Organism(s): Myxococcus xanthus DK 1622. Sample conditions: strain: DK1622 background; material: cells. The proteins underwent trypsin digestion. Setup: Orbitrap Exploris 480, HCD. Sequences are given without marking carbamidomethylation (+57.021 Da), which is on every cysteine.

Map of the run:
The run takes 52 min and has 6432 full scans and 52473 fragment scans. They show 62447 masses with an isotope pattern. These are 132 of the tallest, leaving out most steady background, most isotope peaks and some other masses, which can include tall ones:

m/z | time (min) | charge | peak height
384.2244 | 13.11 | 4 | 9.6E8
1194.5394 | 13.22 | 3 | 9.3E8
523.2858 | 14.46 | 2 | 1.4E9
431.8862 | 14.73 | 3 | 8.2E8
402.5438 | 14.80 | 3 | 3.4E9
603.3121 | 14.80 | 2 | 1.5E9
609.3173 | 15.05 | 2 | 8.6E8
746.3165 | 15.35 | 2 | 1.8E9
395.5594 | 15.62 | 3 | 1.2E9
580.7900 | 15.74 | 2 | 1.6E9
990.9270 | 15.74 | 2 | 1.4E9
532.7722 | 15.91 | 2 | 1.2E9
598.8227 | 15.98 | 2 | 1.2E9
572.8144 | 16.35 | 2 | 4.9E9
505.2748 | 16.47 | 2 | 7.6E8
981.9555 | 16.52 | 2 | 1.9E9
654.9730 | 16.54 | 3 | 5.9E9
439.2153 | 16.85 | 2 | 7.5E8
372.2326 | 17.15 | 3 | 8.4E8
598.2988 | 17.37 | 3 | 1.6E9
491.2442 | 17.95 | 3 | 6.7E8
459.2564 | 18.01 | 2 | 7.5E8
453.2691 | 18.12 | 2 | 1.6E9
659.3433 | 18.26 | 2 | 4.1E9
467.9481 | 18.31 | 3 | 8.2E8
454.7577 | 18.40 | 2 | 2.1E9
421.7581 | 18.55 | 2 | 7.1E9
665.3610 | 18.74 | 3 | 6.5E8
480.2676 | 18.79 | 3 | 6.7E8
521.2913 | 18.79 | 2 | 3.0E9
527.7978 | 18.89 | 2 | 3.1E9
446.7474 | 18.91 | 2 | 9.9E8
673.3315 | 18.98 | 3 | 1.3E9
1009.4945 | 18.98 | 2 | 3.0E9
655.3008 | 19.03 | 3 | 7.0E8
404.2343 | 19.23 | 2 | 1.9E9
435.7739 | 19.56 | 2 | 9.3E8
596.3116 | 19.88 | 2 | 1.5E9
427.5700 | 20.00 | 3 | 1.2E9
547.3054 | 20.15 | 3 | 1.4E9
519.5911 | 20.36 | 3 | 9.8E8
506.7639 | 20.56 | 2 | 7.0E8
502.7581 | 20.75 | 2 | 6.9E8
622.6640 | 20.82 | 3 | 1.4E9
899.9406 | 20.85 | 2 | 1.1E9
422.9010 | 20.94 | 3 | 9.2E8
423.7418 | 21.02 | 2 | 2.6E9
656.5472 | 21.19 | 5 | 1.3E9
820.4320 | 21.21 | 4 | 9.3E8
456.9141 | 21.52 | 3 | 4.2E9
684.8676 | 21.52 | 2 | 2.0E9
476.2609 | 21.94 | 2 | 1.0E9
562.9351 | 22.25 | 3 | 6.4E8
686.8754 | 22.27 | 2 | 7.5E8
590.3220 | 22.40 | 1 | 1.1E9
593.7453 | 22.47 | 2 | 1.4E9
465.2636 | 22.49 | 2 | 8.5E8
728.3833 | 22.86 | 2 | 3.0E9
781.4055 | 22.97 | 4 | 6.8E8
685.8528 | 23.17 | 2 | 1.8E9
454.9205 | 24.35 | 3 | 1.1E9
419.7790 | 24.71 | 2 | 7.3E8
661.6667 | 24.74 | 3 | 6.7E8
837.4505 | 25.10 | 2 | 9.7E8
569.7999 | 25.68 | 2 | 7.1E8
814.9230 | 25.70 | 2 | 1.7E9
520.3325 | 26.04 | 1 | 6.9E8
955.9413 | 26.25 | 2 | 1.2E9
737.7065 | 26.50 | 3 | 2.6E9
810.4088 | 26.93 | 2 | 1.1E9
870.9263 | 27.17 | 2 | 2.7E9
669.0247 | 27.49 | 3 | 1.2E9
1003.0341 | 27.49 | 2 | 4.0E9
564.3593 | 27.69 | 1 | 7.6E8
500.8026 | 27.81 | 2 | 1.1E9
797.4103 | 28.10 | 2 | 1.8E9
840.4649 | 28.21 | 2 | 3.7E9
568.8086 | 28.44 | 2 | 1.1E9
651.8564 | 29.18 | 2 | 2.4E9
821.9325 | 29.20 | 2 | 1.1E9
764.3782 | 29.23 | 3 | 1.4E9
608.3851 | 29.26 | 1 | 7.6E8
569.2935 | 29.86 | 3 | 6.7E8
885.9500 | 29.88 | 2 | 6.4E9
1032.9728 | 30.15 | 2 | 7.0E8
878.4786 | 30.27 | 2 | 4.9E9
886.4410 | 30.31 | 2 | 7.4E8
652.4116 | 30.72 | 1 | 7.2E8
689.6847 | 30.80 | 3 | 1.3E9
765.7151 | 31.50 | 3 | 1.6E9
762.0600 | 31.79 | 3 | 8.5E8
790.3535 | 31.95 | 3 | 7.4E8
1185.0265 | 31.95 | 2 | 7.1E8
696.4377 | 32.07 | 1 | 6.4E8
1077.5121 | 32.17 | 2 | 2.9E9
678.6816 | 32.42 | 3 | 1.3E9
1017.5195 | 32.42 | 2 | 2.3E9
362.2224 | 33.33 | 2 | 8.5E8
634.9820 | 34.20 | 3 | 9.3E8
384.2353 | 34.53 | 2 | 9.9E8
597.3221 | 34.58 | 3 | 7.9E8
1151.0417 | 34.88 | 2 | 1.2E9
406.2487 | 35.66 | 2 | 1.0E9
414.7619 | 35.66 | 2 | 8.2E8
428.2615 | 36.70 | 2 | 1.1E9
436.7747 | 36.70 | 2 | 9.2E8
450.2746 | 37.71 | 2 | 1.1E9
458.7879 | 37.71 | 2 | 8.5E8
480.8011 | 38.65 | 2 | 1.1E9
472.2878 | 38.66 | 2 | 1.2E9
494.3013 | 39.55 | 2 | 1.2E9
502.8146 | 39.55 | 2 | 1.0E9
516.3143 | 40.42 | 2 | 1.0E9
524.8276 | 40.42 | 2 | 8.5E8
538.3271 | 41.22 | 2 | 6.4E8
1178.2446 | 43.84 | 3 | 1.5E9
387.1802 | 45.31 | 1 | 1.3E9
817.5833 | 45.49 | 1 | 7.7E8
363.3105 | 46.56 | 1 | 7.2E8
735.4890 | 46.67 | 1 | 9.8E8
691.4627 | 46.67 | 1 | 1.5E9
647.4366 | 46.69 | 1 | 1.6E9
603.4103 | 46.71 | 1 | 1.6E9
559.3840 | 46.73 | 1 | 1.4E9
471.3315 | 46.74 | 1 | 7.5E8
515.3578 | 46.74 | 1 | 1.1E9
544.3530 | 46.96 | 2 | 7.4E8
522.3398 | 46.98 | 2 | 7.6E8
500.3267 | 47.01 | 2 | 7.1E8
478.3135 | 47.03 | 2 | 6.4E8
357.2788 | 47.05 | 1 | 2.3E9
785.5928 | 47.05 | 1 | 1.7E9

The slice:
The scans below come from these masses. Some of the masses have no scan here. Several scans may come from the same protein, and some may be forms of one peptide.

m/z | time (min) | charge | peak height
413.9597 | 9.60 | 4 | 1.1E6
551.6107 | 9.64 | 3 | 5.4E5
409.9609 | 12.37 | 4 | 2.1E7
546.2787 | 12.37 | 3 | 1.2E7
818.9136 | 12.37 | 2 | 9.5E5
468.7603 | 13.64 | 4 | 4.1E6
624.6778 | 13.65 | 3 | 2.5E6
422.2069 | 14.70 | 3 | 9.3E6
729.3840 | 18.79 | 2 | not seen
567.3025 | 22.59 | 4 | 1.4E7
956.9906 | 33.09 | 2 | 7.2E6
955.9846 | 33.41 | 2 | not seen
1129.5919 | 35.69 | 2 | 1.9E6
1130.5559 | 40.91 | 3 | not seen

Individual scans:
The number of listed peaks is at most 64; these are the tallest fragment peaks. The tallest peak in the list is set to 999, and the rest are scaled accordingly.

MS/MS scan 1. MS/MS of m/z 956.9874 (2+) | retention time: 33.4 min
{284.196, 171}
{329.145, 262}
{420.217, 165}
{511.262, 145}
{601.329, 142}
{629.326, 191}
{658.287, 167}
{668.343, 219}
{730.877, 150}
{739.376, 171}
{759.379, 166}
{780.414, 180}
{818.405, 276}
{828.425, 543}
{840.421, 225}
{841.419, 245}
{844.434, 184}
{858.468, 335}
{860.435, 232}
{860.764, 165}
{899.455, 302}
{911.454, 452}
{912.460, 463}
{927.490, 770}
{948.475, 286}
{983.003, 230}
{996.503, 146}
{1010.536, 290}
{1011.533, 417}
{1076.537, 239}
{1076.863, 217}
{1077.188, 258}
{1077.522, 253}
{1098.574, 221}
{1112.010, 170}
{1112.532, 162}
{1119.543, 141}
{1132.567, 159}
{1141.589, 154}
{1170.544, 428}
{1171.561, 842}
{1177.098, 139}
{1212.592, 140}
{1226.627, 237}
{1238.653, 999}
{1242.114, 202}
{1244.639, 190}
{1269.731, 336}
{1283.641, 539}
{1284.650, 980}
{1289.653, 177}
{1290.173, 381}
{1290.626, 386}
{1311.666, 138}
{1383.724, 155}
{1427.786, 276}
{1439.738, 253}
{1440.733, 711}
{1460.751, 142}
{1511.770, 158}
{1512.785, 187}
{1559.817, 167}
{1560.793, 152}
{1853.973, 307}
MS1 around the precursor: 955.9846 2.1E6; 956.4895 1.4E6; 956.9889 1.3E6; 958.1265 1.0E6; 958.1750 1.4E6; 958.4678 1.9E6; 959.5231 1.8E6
Assignments: 420.22 y4; 668.34 y6; 739.38 y7; 840.42 y8; 911.45 y9; 1010.54 y10; 1170.54 y11; 1283.64 y12; 1439.74 y14; 899.46 y18++; 841.42 y8 isotope; 912.46 y9 isotope; 1011.53 y10 isotope; 1284.65 y12 isotope; 1440.73 y14 isotope
Best candidate: IESAAGVLCVATATFGTSR with an M+2 precursor (0.99)
Protein: Thioesterase-like protein (MXAN_0761, Q1DE96)

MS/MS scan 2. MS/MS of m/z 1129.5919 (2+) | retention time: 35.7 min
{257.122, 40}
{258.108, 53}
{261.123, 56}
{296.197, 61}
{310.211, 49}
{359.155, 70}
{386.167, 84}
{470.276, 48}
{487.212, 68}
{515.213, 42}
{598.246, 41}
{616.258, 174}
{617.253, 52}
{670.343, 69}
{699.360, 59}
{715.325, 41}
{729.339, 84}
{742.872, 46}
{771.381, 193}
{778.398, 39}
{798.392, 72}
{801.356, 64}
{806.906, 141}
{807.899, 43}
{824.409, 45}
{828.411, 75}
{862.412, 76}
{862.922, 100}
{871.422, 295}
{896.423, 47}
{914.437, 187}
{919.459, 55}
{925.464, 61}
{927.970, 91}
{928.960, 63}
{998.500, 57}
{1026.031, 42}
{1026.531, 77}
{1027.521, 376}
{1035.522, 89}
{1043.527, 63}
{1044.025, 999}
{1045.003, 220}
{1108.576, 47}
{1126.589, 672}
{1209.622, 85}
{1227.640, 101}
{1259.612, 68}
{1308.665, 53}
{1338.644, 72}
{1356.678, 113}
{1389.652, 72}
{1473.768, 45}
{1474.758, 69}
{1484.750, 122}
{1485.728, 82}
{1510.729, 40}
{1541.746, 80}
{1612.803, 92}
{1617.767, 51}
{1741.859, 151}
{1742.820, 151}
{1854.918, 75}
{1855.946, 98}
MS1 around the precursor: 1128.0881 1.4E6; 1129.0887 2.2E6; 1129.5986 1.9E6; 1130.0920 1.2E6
Assignments: 801.36 b7; 914.44 b8; 1027.52 b9; 1126.59 b10; 1227.64 b11; 1356.68 b12; 1484.75 b13; 742.87 b13++; 1541.75 b14; 771.38 b14++; 1612.80 b15; 806.91 b15++; 1741.86 b16; 871.42 b16++; 1854.92 b17; 927.97 b17++; 896.42 b8-H2O; 1108.58 b10-H2O; 1209.62 b11-H2O; 1338.64 b12-H2O; 670.34 b12-NH3++; 798.39 b15-NH3++; 862.41 b16-H2O++; 862.92 b16-NH3++; 919.46 b17-NH3++; 1026.03 b19-H2O++; 1026.53 b19-NH3++; 257.12 internal-QGA; 258.11 internal-EQ; 359.16 internal-TEQ; 386.17 internal-EQGA
Best candidate: SAQFEHTLLVTEQGAEILTVA with an M+1 precursor (0.99)
Protein: Methionine aminopeptidase (map, Q1CWM6)

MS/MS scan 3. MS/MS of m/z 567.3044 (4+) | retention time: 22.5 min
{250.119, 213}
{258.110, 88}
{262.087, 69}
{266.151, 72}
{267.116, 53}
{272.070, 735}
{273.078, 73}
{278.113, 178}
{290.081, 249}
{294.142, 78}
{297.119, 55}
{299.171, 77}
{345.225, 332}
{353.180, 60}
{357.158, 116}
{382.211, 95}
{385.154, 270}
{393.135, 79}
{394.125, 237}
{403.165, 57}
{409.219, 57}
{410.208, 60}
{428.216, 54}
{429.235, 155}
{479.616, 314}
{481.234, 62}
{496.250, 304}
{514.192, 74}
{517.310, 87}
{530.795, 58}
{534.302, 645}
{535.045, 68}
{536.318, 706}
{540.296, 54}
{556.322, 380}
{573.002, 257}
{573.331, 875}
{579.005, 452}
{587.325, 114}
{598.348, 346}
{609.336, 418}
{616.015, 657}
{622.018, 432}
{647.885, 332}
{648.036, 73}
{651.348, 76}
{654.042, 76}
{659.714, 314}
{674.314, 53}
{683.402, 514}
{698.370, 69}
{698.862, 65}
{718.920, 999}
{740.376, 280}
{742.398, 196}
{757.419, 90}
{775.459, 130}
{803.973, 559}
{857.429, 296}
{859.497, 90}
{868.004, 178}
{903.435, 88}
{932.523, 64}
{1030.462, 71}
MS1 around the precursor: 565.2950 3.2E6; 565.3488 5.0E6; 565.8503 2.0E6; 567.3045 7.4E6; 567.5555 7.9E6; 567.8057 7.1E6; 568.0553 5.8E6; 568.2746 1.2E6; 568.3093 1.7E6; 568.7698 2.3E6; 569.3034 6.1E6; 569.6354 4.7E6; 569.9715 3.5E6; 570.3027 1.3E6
Assignments: 345.23 y3; 757.42 y7; 534.30 y10++; 598.35 y11++; 647.89 y12++; 683.40 y13++; 718.92 y14++; 479.62 y14+++; 775.46 y15++; 517.31 y15+++; 803.97 y16++; 536.32 y16+++; 868.00 y17++; 579.01 y17+++; 932.52 y18++; 622.02 y18+++; 659.71 y19+++; 535.05 y20++++; 290.08 b2; 403.17 b3; 859.50 y17-NH3++; 272.07 b2-H2O; 385.15 b3-H2O; 514.19 b4-H2O; 262.09 a2; 258.11 internal-EQ; 299.17 internal-QGI; 428.22 internal-LEQG; 429.24 internal-ISDI
Best candidate: ECLEQGIAAVKPGRPISDIGR (0.99)
Protein: Methionine aminopeptidase (map, Q1CWM6)

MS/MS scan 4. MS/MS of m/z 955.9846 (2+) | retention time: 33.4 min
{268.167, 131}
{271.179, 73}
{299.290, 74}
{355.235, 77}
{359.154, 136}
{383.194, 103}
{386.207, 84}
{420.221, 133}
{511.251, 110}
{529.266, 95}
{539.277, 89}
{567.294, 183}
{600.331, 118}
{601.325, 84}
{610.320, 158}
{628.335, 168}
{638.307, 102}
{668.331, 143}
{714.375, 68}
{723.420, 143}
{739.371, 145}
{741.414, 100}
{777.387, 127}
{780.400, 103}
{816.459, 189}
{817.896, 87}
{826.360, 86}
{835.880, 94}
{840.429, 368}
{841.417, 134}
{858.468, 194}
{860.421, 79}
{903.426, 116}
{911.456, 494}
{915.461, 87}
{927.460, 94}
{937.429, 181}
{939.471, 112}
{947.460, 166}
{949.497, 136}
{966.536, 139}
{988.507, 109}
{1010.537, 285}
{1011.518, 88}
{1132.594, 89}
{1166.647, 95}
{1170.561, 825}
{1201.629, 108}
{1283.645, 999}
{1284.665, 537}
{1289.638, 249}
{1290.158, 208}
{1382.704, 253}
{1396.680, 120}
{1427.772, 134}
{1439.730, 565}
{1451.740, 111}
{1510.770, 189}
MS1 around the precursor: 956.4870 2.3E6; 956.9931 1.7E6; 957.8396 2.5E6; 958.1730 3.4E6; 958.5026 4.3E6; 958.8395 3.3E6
Assignments: 420.22 y4; 567.29 y5; 668.33 y6; 739.37 y7; 840.43 y8; 911.46 y9; 1010.54 y10; 1170.56 y11; 1283.65 y12; 1382.70 y13; 1439.73 y14; 1510.77 y15; 529.27 b6; 628.34 b7; 741.41 b8; 383.19 b4-H2O; 511.25 b6-H2O; 610.32 b7-H2O; 947.46 parent-NH3++; 359.15 internal-ESAA
Best candidate: IESAAGVLCVATATFGTSR (0.99)
Protein: Thioesterase-like protein (MXAN_0761, Q1DE96)

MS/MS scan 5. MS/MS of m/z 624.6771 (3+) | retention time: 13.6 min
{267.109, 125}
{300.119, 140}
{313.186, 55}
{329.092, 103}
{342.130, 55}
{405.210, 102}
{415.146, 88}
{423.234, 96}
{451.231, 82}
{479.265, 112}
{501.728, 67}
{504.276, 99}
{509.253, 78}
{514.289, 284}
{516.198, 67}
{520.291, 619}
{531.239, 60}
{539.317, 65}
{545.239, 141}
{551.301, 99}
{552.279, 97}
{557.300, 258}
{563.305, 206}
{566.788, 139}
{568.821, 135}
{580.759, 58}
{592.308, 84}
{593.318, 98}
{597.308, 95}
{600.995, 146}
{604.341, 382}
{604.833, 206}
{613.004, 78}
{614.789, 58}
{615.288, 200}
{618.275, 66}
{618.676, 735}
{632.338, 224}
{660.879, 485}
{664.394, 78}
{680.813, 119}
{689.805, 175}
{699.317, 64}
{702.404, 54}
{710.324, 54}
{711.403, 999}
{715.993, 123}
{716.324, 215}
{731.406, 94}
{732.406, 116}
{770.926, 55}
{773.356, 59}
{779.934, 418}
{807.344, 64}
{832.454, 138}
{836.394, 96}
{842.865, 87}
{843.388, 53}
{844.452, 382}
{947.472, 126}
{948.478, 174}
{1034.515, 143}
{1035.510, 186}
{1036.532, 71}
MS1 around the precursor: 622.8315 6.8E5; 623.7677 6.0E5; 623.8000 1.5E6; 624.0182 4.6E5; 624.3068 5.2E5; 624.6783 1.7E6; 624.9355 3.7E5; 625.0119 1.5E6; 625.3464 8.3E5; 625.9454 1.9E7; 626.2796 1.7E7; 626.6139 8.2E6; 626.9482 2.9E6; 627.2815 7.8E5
Assignments: 568.82 y10++; 604.34 y11++; 660.88 y12++; 711.40 y13++; 779.93 y14++; 520.29 y14+++; 844.45 y15++; 563.31 y15+++; 451.23 b4; 552.28 b5; 664.39 y6-NH3; 702.40 y13-H2O++; 770.93 y14-H2O++; 423.23 a4; 618.68 parent-H2O+++; 313.19 internal-LAQ
Best candidate: ALEHTLAQAQQPGRPVR (0.90)
Protein: Thioesterase-like protein (MXAN_0761, Q1DE96)
Likely co-fragmented peptide: DPSDTVQVTER (2+), giving 300.12 b3; 405.21 y3; 415.15 b4; 504.28 y4; 516.20 b5; 632.34 y5; 731.41 y6; 832.45 y7; 1034.52 y9

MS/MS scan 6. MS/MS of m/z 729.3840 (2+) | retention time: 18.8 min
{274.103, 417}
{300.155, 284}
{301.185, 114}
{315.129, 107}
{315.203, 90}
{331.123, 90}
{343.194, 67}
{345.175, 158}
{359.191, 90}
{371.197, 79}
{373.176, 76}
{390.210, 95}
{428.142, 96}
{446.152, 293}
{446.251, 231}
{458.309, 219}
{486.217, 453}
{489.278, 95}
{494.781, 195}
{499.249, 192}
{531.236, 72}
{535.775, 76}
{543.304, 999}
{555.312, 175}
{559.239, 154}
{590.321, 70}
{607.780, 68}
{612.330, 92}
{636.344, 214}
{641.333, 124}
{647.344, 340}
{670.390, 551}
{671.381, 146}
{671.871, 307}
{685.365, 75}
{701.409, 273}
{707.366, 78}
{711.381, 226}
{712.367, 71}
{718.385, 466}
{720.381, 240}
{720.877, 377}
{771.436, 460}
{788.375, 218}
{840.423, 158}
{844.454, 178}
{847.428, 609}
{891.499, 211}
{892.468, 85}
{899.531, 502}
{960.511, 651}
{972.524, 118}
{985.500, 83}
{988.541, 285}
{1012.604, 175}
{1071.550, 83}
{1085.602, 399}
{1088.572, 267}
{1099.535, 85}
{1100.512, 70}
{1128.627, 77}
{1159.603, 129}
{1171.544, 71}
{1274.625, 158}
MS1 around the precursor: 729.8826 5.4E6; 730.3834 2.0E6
Assignments: 458.31 y4; 670.39 y6; 771.44 y7; 899.53 y8; 1012.60 y9; 636.34 y12++; 671.87 y13++; 331.12 b4; 446.15 b5; 559.24 b6; 788.38 b8; 1099.54 b11; 555.31 y10-H2O++; 428.14 b5-H2O; 720.38 parent-H2O++; 720.88 parent-NH3++
Best candidate: DAGSDIKTPDVIAR (0.99)
Protein: Methionine aminopeptidase (map, Q1CWM6)

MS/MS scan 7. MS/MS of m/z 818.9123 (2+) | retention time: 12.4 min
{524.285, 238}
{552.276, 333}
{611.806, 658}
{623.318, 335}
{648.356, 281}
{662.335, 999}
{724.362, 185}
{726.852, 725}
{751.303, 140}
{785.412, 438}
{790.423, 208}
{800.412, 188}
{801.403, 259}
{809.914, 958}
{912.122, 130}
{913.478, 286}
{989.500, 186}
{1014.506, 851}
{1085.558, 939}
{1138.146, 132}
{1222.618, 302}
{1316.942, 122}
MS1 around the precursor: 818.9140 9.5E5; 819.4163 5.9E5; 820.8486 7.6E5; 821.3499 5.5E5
Assignments: 648.36 y6; 785.41 y7; 913.48 y8; 1014.51 y9; 1085.56 y10; 1222.62 y11; 611.81 y11++; 662.34 y12++; 726.85 y13++; 552.28 b5; 623.32 b6; 724.36 b7; 524.29 a5; 809.91 parent-H2O++
Best candidate: AIETHATQHGMSVVR (0.99)
Protein: Methionine aminopeptidase (map, Q1CWM6)

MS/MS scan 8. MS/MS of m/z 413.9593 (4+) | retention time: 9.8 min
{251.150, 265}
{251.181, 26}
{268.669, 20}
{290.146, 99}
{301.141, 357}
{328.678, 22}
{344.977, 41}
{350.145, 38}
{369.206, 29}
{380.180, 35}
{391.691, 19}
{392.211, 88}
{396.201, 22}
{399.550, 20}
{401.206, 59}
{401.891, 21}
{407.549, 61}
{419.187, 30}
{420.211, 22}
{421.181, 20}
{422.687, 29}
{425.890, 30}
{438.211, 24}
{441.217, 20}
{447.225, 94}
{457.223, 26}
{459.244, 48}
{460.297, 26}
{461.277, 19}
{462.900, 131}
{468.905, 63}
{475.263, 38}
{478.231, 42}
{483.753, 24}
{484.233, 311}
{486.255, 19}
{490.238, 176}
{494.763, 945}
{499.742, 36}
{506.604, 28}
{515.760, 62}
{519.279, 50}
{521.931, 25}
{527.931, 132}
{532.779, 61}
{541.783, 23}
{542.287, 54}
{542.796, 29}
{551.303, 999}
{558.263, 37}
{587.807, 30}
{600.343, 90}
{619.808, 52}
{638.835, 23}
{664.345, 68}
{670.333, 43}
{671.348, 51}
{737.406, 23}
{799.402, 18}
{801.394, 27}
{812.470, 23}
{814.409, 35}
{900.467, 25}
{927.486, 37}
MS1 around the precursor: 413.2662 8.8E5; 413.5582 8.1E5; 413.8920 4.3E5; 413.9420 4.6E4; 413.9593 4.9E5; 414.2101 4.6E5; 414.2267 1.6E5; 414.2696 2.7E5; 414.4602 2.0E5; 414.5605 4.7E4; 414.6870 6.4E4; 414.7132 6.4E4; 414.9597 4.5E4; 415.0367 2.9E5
Compared with scan 7, the neutral mass is about 16.00 Da heavier. Shifted by that mass, divided by the ion's charge: that scan's y6 to 664.35, y11++ to 619.81, y12++ to 670.33.
Assignments: 664.35 y6; 401.21 y7++; 515.76 y9++; 619.81 y11++; 670.33 y12++; 447.23 y12+++; 490.24 y13+++; 527.93 y14+++; 396.20 y14++++; 737.41 y7-CH4SO; 369.21 y7-CH4SO++; 587.81 y11-CH4SO++
Best candidate: AIETHATQHGM(+15.99)SVVR (0.90)
Protein: Methionine aminopeptidase (map, Q1CWM6)

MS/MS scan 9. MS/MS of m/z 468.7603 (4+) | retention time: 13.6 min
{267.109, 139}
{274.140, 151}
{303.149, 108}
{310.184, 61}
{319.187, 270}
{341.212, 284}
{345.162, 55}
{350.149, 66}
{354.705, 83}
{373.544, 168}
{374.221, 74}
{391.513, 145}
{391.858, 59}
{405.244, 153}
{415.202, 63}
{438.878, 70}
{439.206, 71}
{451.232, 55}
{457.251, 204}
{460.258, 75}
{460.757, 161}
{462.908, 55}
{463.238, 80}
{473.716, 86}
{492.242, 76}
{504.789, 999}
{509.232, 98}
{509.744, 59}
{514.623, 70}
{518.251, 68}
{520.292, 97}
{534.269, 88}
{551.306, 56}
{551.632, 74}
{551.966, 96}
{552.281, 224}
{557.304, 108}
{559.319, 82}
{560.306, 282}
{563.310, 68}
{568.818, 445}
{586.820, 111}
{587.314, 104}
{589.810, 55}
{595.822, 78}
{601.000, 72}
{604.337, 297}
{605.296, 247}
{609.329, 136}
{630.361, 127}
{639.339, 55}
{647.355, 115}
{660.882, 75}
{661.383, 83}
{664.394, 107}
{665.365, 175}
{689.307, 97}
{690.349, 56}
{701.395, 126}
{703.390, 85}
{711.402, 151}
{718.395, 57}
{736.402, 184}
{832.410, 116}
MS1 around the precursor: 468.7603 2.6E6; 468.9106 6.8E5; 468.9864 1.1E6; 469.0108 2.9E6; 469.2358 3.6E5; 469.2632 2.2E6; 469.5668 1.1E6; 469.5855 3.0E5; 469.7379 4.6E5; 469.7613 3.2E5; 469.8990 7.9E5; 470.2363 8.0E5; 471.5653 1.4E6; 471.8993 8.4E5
Same neutral mass as scan 5, in a different charge state and at about the same time. Recurring here: that scan's b4, b5, y10++, y11++, y12++, y13++, y14+++ and y15+++.
Assignments: 341.21 y6++; 405.24 y7++; 504.79 y9++; 568.82 y10++; 604.34 y11++; 660.88 y12++; 711.40 y13++; 520.29 y14+++; 563.31 y15+++; 601.00 y16+++; 451.23 b4; 552.28 b5; 665.37 b6; 736.40 b7; 664.39 y6-NH3; 460.76 y8-NH3++; 560.31 y10-NH3++; 595.82 y11-NH3++; 534.27 b5-H2O; 647.36 b6-H2O; 718.40 b7-H2O; 587.31 b11-H2O++; 267.11 internal-EH; 661.38 y12++ isotope
Best candidate: ALEHTLAQAQQPGRPVR (0.99)
Protein: Thioesterase-like protein (MXAN_0761, Q1DE96)

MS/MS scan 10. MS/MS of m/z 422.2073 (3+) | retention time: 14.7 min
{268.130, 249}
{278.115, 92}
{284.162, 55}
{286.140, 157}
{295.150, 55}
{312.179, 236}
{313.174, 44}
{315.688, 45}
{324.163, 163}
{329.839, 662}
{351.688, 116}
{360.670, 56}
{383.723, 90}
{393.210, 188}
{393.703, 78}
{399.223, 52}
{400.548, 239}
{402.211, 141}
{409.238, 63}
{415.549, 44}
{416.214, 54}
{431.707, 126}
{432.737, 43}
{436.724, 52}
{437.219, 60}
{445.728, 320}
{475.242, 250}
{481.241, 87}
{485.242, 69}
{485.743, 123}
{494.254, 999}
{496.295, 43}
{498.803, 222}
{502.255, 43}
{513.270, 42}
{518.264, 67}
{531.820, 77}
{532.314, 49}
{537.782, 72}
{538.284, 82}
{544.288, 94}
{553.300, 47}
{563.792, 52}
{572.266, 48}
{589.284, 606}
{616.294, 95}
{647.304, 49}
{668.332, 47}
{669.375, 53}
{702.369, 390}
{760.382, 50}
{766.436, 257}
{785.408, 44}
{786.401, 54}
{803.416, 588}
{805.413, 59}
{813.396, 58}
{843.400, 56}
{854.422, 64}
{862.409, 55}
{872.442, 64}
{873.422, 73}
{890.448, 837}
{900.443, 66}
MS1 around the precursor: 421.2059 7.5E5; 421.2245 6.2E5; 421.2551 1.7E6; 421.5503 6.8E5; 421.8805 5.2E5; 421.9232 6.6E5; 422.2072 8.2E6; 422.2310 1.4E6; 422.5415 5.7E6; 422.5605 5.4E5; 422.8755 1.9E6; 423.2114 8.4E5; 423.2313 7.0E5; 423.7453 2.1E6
Assignments: 312.18 y2; 475.24 y3; 589.28 y4; 702.37 y5; 351.69 y5++; 803.42 y6; 402.21 y6++; 890.45 y7; 445.73 y7++; 494.25 y8++; 329.84 y8+++; 278.12 b3; 785.41 y6-H2O; 393.21 y6-H2O++; 393.70 y6-NH3++; 872.44 y7-H2O; 873.42 y7-NH3; 436.72 y7-H2O++; 437.22 y7-NH3++; 485.74 y8-NH3++; 268.13 internal-PST-H2O; 286.14 internal-PST; 399.22 internal-PSTL; 416.21 internal-STLN; 513.27 internal-PSTLN
Best candidate: GGYPSTLNYHR (0.99)
Protein: Methionine aminopeptidase (map, Q1CWM6)

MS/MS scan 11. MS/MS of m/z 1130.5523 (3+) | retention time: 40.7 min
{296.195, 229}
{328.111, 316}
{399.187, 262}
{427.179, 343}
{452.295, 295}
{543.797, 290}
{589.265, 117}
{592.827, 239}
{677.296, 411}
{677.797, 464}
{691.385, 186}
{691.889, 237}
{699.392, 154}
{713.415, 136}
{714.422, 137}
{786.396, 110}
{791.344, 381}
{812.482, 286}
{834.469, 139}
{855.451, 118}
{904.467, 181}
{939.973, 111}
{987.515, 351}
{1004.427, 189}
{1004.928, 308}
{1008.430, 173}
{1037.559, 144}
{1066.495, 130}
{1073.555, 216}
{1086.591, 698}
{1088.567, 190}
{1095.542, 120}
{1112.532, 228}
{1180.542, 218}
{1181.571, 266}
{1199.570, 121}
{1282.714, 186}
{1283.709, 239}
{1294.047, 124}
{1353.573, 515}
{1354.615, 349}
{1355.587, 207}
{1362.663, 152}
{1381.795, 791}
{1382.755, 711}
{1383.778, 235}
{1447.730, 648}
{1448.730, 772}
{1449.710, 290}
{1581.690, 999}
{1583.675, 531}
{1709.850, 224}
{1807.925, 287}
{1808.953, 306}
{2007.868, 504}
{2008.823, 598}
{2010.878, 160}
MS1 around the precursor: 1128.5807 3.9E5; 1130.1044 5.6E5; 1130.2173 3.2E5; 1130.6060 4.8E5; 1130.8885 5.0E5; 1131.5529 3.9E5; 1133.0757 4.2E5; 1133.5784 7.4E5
Assignments: 1008.43 y7; 1353.57 y10; 677.30 y10++; 1581.69 y12; 791.34 y12++; 2007.87 y16; 1004.43 y16++; 452.30 b4; 987.52 b9; 1086.59 b10; 543.80 b10++; 1282.71 b12; 1381.80 b13; 691.39 b13++; 1807.93 b17; 904.47 b17++; 855.45 b8-NH3; 296.20 internal-PVV; 328.11 internal-PDD; 427.18 internal-VPDD; 677.80 y10++ isotope; 691.89 b13++ isotope; 1004.93 y16++ isotope; 1283.71 b12 isotope
Best candidate: RPVVPPPEDVPVVPDDVPMPTFCSFFEYR with an M+1 precursor (0.90)
Protein: Thioesterase-like protein (MXAN_0761, Q1DE96)

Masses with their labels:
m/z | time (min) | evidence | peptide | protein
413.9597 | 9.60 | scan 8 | AIETHATQHGM(+15.99)SVVR | map
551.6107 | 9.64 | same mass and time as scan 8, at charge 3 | AIETHATQHGM(+15.99)SVVR | map
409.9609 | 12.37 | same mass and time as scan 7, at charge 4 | AIETHATQHGMSVVR | map
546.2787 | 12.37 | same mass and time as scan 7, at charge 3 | AIETHATQHGMSVVR | map
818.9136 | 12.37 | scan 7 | AIETHATQHGMSVVR | map
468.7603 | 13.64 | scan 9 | ALEHTLAQAQQPGRPVR | Thioesterase-like protein (Q1DE96)
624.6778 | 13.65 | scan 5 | ALEHTLAQAQQPGRPVR | Thioesterase-like protein (Q1DE96)
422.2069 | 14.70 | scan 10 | GGYPSTLNYHR | map
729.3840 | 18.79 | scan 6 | DAGSDIKTPDVIAR | map
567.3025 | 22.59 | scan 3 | ECLEQGIAAVKPGRPISDIGR | map
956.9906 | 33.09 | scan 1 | IESAAGVLCVATATFGTSR with an M+2 precursor | Thioesterase-like protein (Q1DE96)
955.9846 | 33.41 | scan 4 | IESAAGVLCVATATFGTSR | Thioesterase-like protein (Q1DE96)
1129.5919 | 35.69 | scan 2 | SAQFEHTLLVTEQGAEILTVA with an M+1 precursor | map
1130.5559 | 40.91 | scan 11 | RPVVPPPEDVPVVPDDVPMPTFCSFFEYR with an M+1 precursor | Thioesterase-like protein (Q1DE96)

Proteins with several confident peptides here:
- Scans 1, 4, 5, 9 and 11: 3 peptides of Thioesterase-like protein (MXAN_0761, Q1DE96). These scans cover residues 45-61, 96-114 and 125-153 of its 270 residues.
- Scans 2, 3, 6, 7, 8 and 10: 5 peptides of Methionine aminopeptidase (map, Q1CWM6). These scans cover residues 82-95, 135-145, 211-246 and 311-331 of its 331 residues.